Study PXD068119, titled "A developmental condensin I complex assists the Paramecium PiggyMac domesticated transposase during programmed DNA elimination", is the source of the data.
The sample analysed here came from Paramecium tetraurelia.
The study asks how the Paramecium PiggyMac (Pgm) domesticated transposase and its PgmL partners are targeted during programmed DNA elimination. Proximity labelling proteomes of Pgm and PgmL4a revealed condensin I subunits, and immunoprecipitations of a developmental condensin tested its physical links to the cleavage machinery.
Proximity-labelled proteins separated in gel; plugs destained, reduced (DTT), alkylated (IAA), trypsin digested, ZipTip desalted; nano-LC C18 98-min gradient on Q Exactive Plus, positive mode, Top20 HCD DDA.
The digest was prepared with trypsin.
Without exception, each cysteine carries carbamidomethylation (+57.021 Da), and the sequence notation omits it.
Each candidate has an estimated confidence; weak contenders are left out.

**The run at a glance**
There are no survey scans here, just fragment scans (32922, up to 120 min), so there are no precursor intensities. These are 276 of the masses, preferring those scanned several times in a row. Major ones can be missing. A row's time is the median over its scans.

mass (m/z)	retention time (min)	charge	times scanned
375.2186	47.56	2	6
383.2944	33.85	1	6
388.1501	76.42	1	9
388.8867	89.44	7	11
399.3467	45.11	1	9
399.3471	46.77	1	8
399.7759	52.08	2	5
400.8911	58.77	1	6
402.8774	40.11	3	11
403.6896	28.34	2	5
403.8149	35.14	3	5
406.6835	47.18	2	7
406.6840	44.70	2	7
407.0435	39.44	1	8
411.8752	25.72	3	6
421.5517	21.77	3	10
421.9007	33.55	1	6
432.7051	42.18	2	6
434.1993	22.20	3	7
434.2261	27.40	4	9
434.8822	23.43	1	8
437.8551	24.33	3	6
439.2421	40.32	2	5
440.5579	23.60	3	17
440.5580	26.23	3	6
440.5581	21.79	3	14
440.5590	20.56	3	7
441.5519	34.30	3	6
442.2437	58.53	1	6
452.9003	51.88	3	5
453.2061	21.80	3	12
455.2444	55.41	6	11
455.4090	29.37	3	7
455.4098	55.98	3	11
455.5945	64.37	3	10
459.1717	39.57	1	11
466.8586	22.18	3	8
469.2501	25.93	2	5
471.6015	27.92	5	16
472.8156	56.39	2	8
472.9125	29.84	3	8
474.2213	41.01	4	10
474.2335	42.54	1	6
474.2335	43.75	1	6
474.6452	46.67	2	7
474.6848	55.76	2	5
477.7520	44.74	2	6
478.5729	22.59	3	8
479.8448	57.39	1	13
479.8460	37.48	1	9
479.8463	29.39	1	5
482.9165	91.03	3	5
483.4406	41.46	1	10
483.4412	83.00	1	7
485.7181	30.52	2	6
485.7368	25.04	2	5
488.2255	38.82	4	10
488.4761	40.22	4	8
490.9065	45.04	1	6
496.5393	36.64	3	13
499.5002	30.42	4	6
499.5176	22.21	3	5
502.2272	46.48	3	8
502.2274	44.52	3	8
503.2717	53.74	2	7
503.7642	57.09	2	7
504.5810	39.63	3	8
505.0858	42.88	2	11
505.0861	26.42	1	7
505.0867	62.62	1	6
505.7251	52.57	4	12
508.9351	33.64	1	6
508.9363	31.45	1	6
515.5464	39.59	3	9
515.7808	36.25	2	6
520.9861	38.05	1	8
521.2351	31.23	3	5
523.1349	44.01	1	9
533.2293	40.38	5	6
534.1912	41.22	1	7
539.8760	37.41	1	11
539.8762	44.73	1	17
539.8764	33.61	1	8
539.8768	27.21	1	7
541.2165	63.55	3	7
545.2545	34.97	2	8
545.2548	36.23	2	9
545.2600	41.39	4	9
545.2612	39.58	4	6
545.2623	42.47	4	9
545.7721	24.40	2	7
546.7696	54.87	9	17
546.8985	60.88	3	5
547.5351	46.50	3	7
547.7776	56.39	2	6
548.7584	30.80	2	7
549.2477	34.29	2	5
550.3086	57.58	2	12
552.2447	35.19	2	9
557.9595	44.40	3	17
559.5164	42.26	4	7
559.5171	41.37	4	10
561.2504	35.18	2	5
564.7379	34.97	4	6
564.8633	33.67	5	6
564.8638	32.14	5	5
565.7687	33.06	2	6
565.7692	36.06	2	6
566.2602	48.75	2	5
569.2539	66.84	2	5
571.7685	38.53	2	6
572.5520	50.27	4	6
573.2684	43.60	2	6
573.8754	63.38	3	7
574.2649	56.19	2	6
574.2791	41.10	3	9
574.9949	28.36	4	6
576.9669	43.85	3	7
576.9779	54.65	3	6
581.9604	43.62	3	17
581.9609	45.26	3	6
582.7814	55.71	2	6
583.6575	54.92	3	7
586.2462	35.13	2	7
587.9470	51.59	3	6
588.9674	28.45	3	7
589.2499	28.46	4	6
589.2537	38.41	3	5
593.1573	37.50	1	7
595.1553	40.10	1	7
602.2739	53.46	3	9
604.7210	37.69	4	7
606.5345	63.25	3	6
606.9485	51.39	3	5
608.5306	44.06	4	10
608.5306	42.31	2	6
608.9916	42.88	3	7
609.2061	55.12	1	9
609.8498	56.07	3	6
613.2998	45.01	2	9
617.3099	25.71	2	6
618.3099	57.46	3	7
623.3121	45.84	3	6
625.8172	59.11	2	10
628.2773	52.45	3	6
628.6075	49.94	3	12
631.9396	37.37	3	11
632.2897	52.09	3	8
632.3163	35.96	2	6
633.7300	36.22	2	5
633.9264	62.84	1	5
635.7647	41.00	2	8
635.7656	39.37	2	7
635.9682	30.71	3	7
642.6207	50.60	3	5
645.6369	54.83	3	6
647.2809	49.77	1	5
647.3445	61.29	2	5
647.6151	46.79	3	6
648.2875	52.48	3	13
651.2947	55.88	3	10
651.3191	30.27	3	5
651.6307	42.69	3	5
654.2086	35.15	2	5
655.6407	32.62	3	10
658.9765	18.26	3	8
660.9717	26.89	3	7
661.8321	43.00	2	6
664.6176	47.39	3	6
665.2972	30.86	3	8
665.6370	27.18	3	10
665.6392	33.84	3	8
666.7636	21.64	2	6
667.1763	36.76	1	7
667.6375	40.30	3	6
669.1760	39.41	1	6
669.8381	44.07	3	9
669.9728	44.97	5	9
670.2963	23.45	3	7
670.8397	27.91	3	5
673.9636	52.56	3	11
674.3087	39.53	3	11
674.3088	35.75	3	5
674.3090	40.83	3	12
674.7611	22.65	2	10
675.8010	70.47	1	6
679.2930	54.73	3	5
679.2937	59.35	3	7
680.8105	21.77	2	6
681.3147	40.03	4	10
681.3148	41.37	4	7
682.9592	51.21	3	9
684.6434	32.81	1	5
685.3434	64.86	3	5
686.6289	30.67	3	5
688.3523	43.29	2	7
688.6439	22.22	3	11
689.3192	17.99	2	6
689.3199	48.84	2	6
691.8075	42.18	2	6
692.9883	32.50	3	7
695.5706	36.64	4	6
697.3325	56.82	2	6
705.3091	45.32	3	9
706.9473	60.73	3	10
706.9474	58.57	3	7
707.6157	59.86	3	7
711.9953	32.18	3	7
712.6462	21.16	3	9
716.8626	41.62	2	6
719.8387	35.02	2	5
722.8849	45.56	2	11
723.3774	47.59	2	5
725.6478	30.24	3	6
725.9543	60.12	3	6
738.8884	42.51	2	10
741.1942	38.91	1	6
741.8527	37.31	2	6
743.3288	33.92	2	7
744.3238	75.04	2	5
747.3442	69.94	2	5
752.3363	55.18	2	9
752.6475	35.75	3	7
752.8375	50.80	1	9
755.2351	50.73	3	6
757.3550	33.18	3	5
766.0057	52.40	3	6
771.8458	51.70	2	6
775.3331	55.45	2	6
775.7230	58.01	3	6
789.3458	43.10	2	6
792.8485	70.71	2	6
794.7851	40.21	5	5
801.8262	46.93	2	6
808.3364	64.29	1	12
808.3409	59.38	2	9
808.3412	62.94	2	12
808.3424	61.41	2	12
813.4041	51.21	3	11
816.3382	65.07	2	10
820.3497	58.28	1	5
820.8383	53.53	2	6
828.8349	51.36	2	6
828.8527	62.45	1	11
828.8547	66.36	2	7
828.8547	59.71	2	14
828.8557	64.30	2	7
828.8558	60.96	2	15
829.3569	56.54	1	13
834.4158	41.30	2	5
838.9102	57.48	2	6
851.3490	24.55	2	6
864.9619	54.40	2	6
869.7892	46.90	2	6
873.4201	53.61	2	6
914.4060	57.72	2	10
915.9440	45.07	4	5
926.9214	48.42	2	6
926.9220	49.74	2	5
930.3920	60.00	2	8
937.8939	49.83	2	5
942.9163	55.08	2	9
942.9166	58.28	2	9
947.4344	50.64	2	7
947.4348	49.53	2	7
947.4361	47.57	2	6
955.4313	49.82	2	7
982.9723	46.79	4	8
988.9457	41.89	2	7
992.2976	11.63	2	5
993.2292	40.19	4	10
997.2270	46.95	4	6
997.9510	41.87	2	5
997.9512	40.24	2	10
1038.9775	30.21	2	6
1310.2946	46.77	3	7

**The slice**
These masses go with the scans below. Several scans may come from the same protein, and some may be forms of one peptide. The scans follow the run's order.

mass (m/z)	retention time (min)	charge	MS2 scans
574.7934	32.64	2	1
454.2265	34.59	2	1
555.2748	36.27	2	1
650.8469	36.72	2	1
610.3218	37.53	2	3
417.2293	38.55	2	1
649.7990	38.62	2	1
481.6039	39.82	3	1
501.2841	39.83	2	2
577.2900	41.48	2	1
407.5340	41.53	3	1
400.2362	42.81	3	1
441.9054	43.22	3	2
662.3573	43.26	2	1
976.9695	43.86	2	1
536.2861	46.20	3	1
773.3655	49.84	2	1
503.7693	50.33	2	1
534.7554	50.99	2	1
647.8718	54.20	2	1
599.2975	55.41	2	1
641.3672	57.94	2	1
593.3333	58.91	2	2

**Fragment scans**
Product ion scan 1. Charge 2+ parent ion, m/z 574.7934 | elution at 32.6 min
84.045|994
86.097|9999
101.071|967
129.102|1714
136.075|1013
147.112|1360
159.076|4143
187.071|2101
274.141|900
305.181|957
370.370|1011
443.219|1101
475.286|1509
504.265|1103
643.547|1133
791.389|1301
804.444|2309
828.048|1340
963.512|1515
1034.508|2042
Identified fragments: {"y_1 +K": 147.11, "y_3 +TG": 305.18, "y_5 +GL": 475.29, "y_8 +DTL": 804.44, "b_2 +GE": 187.07, "y_1-18": 129.10, "a_2": 159.08, "immonium E-18": 84.05, "immonium L/I": 86.10}
Best candidate: GESADTLGLTGK [fairly high]
From: Aconitate hydratase (GSPATT00018656001, A0DN34)

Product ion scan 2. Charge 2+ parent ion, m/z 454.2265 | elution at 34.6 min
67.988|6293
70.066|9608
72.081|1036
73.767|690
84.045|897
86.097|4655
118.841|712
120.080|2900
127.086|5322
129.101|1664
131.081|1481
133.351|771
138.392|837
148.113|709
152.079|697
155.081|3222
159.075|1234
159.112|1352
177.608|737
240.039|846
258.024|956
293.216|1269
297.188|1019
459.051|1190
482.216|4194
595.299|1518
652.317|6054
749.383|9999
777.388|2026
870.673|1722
Identified fragments: {"y_3 +CFR": 482.22, "y_4 +I": 595.30, "y_5 +G": 652.32, "b_2 +TG": 159.08, "a_2": 131.08, "internal GP-28": 127.09, "internal GP": 155.08, "immonium P": 70.07, "immonium L/I": 86.10, "immonium F": 120.08}
Best candidate: TGPGICFR [high]
From: RNA helicase (GSPATT00013345001, A0D4B2)

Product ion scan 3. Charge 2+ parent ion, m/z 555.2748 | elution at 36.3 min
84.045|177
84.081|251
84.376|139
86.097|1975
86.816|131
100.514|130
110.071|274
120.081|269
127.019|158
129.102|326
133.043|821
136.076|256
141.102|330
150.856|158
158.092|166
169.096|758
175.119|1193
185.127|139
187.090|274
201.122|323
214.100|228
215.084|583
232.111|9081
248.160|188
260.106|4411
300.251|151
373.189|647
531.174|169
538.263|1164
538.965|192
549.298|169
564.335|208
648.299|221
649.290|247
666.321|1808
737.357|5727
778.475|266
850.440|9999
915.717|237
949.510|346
Identified fragments: {"y_1 +R": 175.12, "y_4 +SFE": 538.26, "y_5 +Q": 666.32, "y_6 +A": 737.36, "y_7 +I": 850.44, "y_8 +V": 949.51, "b_2 +CV": 260.11, "b_3 +I": 373.19, "y_1-17": 158.09, "y_5-17": 649.29, "a_1": 133.04, "a_2": 232.11, "internal IA": 185.13, "immonium E-18": 84.05, "immonium L/I": 86.10, "immonium F": 120.08}
Best candidate: CVIAQSFER [high]
From: Aconitate hydratase (GSPATT00018656001, A0DN34)

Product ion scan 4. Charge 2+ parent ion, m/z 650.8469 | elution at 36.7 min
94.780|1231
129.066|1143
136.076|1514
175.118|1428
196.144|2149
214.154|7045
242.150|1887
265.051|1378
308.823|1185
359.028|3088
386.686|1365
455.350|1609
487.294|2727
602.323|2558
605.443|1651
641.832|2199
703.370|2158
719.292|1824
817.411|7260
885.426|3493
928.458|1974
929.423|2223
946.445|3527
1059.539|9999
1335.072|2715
Identified fragments: {"y_1 +R": 175.12, "y_5": 487.29, "y_6 +D": 602.32, "y_7 +T": 703.37, "y_8 +N": 817.41, "y_10 +LE": 1059.54, "b_2 +QI": 242.15, "b_8": 885.43, "y_9-17": 929.42, "a_2": 214.15, "prec-18^2+": 641.83, "internal AG": 129.07}
Best candidate: QILENTDAGIAR [high]
From: Short-chain dehydrogenase/reductase 3 (GSPATT00015614001, A0DCG9)

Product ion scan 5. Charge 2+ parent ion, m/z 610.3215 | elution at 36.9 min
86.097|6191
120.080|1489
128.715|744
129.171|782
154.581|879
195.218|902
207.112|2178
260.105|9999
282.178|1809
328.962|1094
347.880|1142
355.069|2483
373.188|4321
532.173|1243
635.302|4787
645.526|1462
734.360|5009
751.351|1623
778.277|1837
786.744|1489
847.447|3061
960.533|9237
Identified fragments: {"y_7": 635.30, "y_8 +V": 734.36, "y_9 +I": 847.45, "y_10 +I": 960.53, "b_2 +VC": 260.11, "b_3 +I": 373.19, "immonium L/I": 86.10}
Best candidate: VCIIVGETGSGK [fairly high]
From: RNA helicase (GSPATT00013345001, A0D4B2)

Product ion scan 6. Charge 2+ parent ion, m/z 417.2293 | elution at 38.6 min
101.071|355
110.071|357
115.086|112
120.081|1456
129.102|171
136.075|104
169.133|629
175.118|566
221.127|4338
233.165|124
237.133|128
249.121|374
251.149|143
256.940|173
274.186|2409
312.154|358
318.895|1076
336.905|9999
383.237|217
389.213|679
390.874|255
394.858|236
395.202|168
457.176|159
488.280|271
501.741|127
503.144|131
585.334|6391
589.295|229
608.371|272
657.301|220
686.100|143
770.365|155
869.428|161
Identified fragments: {"y_1 +R": 175.12, "y_2 +V": 274.19, "y_3 +D": 389.21, "y_4 +V": 488.28, "y_5 +P": 585.33, "b_2 +TF": 249.12, "a_2": 221.13, "internal PVD": 312.15, "immonium F": 120.08}
Best candidate: TFPVDVR [high]
From: RNA helicase (GSPATT00013345001, A0D4B2)

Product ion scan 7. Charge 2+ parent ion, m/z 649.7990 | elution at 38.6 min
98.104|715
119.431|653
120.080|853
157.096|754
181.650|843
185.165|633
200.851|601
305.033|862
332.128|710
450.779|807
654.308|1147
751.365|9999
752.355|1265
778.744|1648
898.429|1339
Identified fragments: {"y_6": 654.31, "y_7 +P": 751.37, "y_8 +F": 898.43, "b_2 +VG": 157.10, "immonium F": 120.08}
Best candidate: VGDEFPYSEGAK [fairly high]
From: a variant or close relative of H(+)-exporting diphosphatase (GSPATT00027681001, A0BDN4)

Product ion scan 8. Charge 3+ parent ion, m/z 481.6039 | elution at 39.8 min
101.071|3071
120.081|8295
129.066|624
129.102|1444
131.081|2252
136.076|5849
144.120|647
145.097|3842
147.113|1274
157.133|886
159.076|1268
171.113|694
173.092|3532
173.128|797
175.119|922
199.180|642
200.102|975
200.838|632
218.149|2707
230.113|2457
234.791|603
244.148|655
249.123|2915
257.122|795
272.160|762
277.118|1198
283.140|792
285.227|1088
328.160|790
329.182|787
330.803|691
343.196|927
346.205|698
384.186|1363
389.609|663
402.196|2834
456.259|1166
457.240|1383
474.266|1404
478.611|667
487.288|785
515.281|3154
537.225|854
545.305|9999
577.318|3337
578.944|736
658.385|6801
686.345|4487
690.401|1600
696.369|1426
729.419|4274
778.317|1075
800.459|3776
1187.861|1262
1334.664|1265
Identified fragments: {"y_1 +K": 147.11, "y_2 +A": 218.15, "y_3 +Q": 346.21, "y_4 +Q": 474.27, "y_5 +A": 545.31, "y_6 +L": 658.39, "y_7 +A": 729.42, "y_8 +A": 800.46, "b_2 +TA": 173.09, "b_4 +TQ": 402.20, "b_5 +I": 515.28, "y_1-18": 129.10, "y_3-17": 329.18, "y_4-17": 457.24, "b_4-18": 384.19, "b_7-18": 696.37, "a_2": 145.10, "a_5": 487.29, "internal QA": 200.10, "internal TQ": 230.11, "internal QQ": 257.12, "internal AQQ": 328.16, "internal TQI": 343.20, "immonium Q": 101.07}
Best candidate: TATQIQAALAQQAK [high]
From: Uncharacterized protein (GSPATT00027406001, A0EID6)

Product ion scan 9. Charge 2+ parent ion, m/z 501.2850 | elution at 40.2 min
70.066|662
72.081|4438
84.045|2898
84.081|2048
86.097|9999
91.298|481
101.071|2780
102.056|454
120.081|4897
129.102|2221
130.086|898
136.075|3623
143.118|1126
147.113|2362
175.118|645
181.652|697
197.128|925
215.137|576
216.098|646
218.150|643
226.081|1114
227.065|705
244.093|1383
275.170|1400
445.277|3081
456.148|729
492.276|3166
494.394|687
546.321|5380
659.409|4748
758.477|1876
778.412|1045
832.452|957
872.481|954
Identified fragments: {"y_1 +K": 147.11, "y_2 +A": 218.15, "y_3 +G": 275.17, "y_5 +GL": 445.28, "y_6 +T": 546.32, "y_7 +L": 659.41, "y_8 +V": 758.48, "b_2 +QD": 244.09, "y_1-18": 129.10, "y_1-17": 130.09, "b_2-18": 226.08, "b_2-17": 227.07, "a_1": 101.07, "a_2": 216.10, "prec-18^2+": 492.28, "internal LT-18": 197.13, "internal LT": 215.14, "immonium V": 72.08, "immonium Q-17": 84.05, "immonium K-17": 84.08, "immonium L/I": 86.10}
Best candidate: QDVLTGLGAK [high]
From: cystathionine beta-synthase (GSPATT00012786001, A0D2L1)

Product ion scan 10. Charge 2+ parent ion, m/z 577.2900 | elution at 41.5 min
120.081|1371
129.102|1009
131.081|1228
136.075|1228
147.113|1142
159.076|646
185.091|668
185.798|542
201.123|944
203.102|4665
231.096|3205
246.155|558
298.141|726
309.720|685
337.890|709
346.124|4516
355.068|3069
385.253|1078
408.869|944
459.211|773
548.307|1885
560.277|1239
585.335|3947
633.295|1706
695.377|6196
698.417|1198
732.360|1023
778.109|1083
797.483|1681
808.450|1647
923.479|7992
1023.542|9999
Identified fragments: {"y_1 +K": 147.11, "y_6": 548.31, "y_7 +F": 695.38, "y_8 +L": 808.45, "y_9 +D": 923.48, "b_2 +TE": 231.10, "b_3 +D": 346.12, "b_4 +L": 459.21, "y_1-18": 129.10, "a_2": 203.10, "internal AS-28": 131.08, "internal AS": 159.08, "immonium F": 120.08}
Best candidate: TEDLFASSGVK [high]
From: Arp2/3 complex 34 kDa subunit (GSPATT00036949001, A0CBJ9)

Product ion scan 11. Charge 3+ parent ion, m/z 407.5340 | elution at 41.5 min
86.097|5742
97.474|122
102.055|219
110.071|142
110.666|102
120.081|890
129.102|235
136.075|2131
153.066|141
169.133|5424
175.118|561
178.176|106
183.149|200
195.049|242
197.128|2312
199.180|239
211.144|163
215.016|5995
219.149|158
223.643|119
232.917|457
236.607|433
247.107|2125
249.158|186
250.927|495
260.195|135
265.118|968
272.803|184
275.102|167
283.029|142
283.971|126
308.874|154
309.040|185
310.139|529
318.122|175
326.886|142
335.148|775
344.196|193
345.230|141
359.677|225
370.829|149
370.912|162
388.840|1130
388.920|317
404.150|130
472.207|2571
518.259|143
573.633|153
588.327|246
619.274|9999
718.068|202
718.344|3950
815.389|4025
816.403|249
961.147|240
Identified fragments: {"y_1 +R": 175.12, "y_2 +C": 335.15, "y_3 +H": 472.21, "y_3^2+": 236.61, "y_4 +F": 619.27, "y_4^2+": 310.14, "y_5 +V": 718.34, "y_5^2+": 359.68, "y_6 +P": 815.39, "y_2-17": 318.12, "b_2-18": 275.10, "a_1": 102.06, "a_2": 265.12, "internal PV-28": 169.13, "internal LP-28": 183.15, "internal PV": 197.13, "internal LP": 211.14, "internal PVF": 344.20, "immonium L/I": 86.10, "immonium H": 110.07, "immonium F": 120.08, "immonium Y": 136.08}
Best candidate: EYLPVFHCR [high]
From: RNA helicase (GSPATT00013345001, A0D4B2)

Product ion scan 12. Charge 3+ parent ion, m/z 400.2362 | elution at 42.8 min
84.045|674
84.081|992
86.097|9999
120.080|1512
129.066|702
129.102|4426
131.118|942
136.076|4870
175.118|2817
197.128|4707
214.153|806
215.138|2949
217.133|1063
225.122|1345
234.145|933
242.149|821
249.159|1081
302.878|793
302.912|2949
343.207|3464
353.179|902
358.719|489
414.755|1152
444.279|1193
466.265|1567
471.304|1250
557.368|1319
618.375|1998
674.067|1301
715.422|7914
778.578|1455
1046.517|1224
Identified fragments: {"y_1 +R": 175.12, "y_3 +PA": 343.21, "y_4 +K": 471.30, "y_5 +F": 618.38, "y_6 +P": 715.42, "y_7^2+ +I": 414.76, "b_2 +QI": 242.15, "b_2-17": 225.12, "b_3-18": 353.18, "b_4-18": 466.27, "a_2": 214.15, "immonium E-18": 84.05, "immonium K-17": 84.08, "immonium L/I": 86.10, "immonium F": 120.08}
Best candidate: QIEIPFKPAR [high]
From: Aconitate hydratase (GSPATT00018656001, A0DN34)

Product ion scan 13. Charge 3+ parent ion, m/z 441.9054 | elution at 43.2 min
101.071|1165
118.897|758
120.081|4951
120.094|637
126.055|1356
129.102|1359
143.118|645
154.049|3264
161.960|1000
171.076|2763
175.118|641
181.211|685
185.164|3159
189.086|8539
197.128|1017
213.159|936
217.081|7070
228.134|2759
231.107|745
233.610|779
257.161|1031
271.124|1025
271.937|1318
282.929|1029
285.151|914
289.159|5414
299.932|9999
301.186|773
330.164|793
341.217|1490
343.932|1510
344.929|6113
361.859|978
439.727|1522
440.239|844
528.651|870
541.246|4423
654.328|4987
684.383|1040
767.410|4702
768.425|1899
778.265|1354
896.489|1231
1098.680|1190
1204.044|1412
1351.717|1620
Identified fragments: {"y_1 +R": 175.12, "y_2 +N": 289.16, "y_4 +HD": 541.25, "y_4^2+": 271.12, "y_5 +L": 654.33, "y_6 +L": 767.41, "b_2 +SE": 217.08, "b_3 +L": 330.16, "y_7-17^2+": 439.73, "a_2": 189.09, "internal LVQ": 341.22, "immonium Q": 101.07}
Best candidate: SELVQLLHDNR [high]
From: RNA helicase (GSPATT00013345001, A0D4B2)

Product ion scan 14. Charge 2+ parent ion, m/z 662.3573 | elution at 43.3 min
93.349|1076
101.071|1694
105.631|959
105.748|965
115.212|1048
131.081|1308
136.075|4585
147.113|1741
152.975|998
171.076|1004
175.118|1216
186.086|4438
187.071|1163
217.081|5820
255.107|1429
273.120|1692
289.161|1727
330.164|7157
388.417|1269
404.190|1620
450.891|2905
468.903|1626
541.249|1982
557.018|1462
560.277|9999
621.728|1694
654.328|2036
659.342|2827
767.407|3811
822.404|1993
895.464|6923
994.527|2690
Same neutral mass as scan 13, in a different charge state and at about the same time. Shared peaks include scan 13's b_2, b_3, y_1, y_2, y_4, y_5 and y_6.
Identified fragments: {"y_1 +R": 175.12, "y_2 +N": 289.16, "y_3 +D": 404.19, "y_4 +H": 541.25, "y_5 +L": 654.33, "y_6 +L": 767.41, "y_7 +Q": 895.46, "y_8 +V": 994.53, "b_2 +SE": 217.08, "b_3 +L": 330.16, "immonium Q": 101.07}
Best candidate: SELVQLLHDNR [high]
From: RNA helicase (GSPATT00013345001, A0D4B2)

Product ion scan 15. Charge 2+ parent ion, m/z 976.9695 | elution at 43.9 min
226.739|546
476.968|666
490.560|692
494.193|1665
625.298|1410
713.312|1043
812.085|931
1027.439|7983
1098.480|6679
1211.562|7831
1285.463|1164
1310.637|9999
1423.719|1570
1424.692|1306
Identified fragments: {"y_7": 713.31, "y_10 +GQE": 1027.44, "y_11 +A": 1098.48, "y_12 +L": 1211.56, "y_13 +V": 1310.64, "y_14 +I": 1423.72, "b_6-18": 625.30}
Best candidate: EGNQTIVLAGQEYGSGSSR [fairly high]
From: Aconitate hydratase (GSPATT00018656001, A0DN34)

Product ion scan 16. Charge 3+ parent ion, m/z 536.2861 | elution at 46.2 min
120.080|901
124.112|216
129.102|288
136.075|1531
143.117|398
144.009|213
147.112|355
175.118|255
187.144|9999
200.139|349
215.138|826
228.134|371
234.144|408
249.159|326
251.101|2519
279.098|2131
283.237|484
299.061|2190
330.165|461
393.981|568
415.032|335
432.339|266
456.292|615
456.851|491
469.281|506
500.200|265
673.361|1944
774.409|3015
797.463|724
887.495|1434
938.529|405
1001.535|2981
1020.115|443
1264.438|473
Identified fragments: {"y_1 +K": 147.11, "y_2 +S": 234.14, "y_6": 673.36, "y_7 +T": 774.41, "y_8 +L": 887.50, "y_9 +N": 1001.54, "b_2 +TI": 215.14, "b_3 +D": 330.17, "y_1-18": 129.10, "a_2": 187.14, "internal LN-28": 200.14, "internal LN": 228.13, "internal DY-28": 251.10, "internal DY": 279.10, "immonium Y": 136.08}
Best candidate: TIDYLNLTGRPESK [high]
From: Aconitate hydratase (GSPATT00018656001, A0DN34)

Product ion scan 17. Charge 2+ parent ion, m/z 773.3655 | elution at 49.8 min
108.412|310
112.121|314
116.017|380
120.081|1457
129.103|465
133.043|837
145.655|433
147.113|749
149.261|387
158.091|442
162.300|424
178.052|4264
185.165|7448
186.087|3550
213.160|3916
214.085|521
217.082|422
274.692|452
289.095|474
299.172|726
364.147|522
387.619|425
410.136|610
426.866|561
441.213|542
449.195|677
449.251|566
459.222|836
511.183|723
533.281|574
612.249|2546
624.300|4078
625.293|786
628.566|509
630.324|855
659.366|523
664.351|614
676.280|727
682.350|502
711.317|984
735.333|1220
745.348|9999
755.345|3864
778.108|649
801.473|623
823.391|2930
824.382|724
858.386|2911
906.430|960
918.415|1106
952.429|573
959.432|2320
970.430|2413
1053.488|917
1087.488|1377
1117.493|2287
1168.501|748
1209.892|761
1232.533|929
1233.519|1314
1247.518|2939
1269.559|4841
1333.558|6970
Identified fragments: {"y_1 +K": 147.11, "y_6": 624.30, "y_8 +AQ": 823.39, "y_9 +M(+15.99)": 970.43, "y_10 +F": 1117.49, "y_11 +D": 1232.53, "y_12 +T": 1333.56, "b_2 +VI": 213.16, "y_1-18": 129.10, "y_7-17": 735.33, "y_9-64": 906.43, "y_9-18": 952.43, "a_2": 185.17, "internal DFM(+15.99)": 410.14, "internal TDFM(+15.99)": 511.18, "immonium F": 120.08}
Best candidate: VITDFM(+15.99)AQGGDFTK [high]
From: Peptidyl-prolyl cis-trans isomerase (GSPATT00017196001, A0DIF7)

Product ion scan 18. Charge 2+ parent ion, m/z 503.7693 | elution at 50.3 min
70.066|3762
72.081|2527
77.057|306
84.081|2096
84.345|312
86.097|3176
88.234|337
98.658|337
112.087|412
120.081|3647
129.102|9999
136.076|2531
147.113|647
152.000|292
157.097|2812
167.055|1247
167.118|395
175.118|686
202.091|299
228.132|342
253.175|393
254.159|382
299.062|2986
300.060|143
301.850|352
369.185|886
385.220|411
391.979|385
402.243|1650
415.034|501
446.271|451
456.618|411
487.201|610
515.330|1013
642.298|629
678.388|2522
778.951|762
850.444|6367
Identified fragments: {"y_1 +R": 175.12, "y_3 +NL": 402.24, "y_4 +I": 515.33, "y_5 +Y": 678.39, "y_7 +GD": 850.44, "b_2 +GV": 157.10, "y_3-17": 385.22, "a_2": 129.10, "internal IN": 228.13, "immonium V": 72.08, "immonium L/I": 86.10, "immonium R-17": 112.09, "immonium Y": 136.08}
Best candidate: GVGDYINLR [high]
From: RNA helicase (GSPATT00013345001, A0D4B2)

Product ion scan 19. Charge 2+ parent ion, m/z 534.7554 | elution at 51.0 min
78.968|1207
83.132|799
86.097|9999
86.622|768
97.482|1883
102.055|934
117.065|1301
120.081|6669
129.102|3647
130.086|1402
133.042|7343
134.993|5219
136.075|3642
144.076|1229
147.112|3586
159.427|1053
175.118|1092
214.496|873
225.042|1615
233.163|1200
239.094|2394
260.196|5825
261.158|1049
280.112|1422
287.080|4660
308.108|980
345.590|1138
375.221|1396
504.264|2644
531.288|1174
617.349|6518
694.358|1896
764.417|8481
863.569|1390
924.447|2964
Identified fragments: {"y_1 +K": 147.11, "y_2 +L": 260.20, "y_3 +D": 375.22, "y_4 +E": 504.26, "y_5 +L": 617.35, "y_6 +F": 764.42, "y_7 +C": 924.45, "y_1-18": 129.10, "y_1-17": 130.09, "b_3-18": 287.08, "a_2": 117.07, "internal FL-28": 233.16, "internal FL": 261.16, "internal CF-28": 280.11, "internal CF": 308.11, "immonium L/I": 86.10, "immonium E": 102.06, "immonium F": 120.08, "immonium C(cam)": 133.04}
Best candidate: GSCFLEDLK [high]
From: WD40 repeat domain-containing protein (GSPATT00039533001, A0DJA3)

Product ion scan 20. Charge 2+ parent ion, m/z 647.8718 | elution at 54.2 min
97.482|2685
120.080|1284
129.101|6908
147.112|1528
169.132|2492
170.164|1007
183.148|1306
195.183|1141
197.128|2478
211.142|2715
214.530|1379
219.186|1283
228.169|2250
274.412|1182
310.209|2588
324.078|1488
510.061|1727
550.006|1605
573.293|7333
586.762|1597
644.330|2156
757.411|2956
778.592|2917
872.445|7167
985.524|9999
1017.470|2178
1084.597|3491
Identified fragments: {"y_1 +K": 147.11, "y_5": 573.29, "y_6 +A": 644.33, "y_7 +I": 757.41, "y_8 +D": 872.45, "y_9 +L": 985.52, "y_10 +V": 1084.60, "b_2 +LP": 211.14, "b_3 +V": 310.21, "y_1-18": 129.10, "a_2": 183.15, "internal PV-28": 169.13, "internal PV": 197.13}
Best candidate: LPVLDIAPNSQK [high]
From: Transmembrane protein (GSPATT00030253001, A0BM52)

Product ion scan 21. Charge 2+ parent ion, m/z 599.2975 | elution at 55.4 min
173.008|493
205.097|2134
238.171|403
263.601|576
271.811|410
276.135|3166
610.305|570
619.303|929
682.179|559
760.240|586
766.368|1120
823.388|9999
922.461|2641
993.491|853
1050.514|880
Identified fragments: {"y_5": 619.30, "y_6 +F": 766.37, "y_7 +G": 823.39, "y_8 +V": 922.46, "y_9 +A": 993.49, "y_10 +G": 1050.51, "b_2 +FG": 205.10, "b_3 +A": 276.14}
Best candidate: FGAVGFDESLR [high]
From: Short-chain dehydrogenase/reductase 3 (GSPATT00015614001, A0DCG9)

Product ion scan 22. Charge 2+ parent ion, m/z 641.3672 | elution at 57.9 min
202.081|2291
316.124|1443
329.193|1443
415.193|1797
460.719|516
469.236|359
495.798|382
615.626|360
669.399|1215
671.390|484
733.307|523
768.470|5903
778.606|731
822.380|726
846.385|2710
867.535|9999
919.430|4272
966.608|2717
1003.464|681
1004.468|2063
Identified fragments: {"y_3 +GPR": 329.19, "y_6 +NLL": 669.40, "y_7 +V": 768.47, "y_8 +V": 867.54, "y_9 +V": 966.61, "b_2 +NS": 202.08, "b_3 +N": 316.12, "b_4 +V": 415.19}
Best candidate: NSNVVVNLLGPR [high]
From: NAD-dependent epimerase/dehydratase domain-containing protein (GSPATT00014334001, A0D8M1)

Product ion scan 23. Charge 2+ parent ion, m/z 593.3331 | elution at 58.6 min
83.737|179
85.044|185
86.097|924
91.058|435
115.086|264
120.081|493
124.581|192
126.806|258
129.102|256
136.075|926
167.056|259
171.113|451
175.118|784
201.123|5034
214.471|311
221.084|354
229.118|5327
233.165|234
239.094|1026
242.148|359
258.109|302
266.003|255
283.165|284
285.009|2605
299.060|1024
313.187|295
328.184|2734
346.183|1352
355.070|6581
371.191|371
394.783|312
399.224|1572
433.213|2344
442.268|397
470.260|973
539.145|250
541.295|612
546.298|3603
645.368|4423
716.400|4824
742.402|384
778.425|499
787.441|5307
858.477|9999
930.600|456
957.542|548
Identified fragments: {"y_1 +R": 175.12, "y_3 +GN": 346.18, "y_4 +S": 433.21, "y_5 +L": 546.30, "y_6 +V": 645.37, "y_7 +A": 716.40, "y_8 +A": 787.44, "y_9 +A": 858.48, "y_10 +V": 957.54, "b_2 +DL": 229.12, "b_3 +V": 328.18, "b_4 +A": 399.22, "b_5 +A": 470.26, "b_6 +A": 541.30, "a_2": 201.12, "a_5": 442.27, "internal VA": 171.11, "internal VAA": 242.15, "internal VAAA": 313.19, "immonium L/I": 86.10}
Best candidate: DLVAAAVLSGNR [high]
From: Aconitate hydratase (GSPATT00018656001, A0DN34)

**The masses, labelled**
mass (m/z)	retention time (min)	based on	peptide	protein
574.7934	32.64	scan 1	GESADTLGLTGK	Aconitate hydratase (A0DN34)
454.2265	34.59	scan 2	TGPGICFR	RNA helicase (A0D4B2)
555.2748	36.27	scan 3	CVIAQSFER	Aconitate hydratase (A0DN34)
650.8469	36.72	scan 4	QILENTDAGIAR	Short-chain dehydrogenase/reductase 3 (A0DCG9)
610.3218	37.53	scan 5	VCIIVGETGSGK	RNA helicase (A0D4B2)
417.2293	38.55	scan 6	TFPVDVR	RNA helicase (A0D4B2)
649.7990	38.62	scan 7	VGDEFPYSEGAK	a variant or close relative of H(+)-exporting diphosphatase (A0BDN4)
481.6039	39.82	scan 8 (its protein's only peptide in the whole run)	TATQIQAALAQQAK	Uncharacterized protein (A0EID6) (rests on one peptide)
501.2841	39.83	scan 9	QDVLTGLGAK	cystathionine beta-synthase (A0D2L1)
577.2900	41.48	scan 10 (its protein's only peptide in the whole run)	TEDLFASSGVK	Arp2/3 complex 34 kDa subunit (A0CBJ9) (rests on one peptide)
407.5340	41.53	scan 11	EYLPVFHCR	RNA helicase (A0D4B2)
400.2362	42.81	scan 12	QIEIPFKPAR	Aconitate hydratase (A0DN34)
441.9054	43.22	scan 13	SELVQLLHDNR	RNA helicase (A0D4B2)
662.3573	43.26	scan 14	SELVQLLHDNR	RNA helicase (A0D4B2)
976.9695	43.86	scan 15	EGNQTIVLAGQEYGSGSSR	Aconitate hydratase (A0DN34)
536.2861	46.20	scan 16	TIDYLNLTGRPESK	Aconitate hydratase (A0DN34)
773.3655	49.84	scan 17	VITDFM(+15.99)AQGGDFTK	Peptidyl-prolyl cis-trans isomerase (A0DIF7)
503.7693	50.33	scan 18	GVGDYINLR	RNA helicase (A0D4B2)
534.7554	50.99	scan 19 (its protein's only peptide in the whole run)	GSCFLEDLK	WD40 repeat domain-containing protein (A0DJA3) (rests on one peptide)
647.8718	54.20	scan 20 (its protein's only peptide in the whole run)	LPVLDIAPNSQK	Transmembrane protein (A0BM52) (rests on one peptide)
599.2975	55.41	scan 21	FGAVGFDESLR	Short-chain dehydrogenase/reductase 3 (A0DCG9)
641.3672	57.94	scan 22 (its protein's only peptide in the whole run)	NSNVVVNLLGPR	NAD-dependent epimerase/dehydratase domain-containing protein (A0D8M1) (rests on one peptide)
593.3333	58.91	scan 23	DLVAAAVLSGNR	Aconitate hydratase (A0DN34)

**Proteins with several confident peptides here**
- Scans 1, 3, 12, 15, 16 and 23: 6 peptides of Aconitate hydratase (GSPATT00018656001, A0DN34). These scans cover residues 85-94, 328-341, 530-541, 767-785, 799-807 and 826-837 of its 896 residues.
- Scans 2, 5, 6, 11, 13, 14 and 18: 6 peptides of RNA helicase (GSPATT00013345001, A0D4B2). These scans cover residues 315-346, 493-499, 644-651 and 870-878 of its 1059 residues.
- Scans 4 and 21: 2 peptides of Short-chain dehydrogenase/reductase 3 (GSPATT00015614001, A0DCG9). These scans cover residues 153-164 and 215-225 of its 326 residues.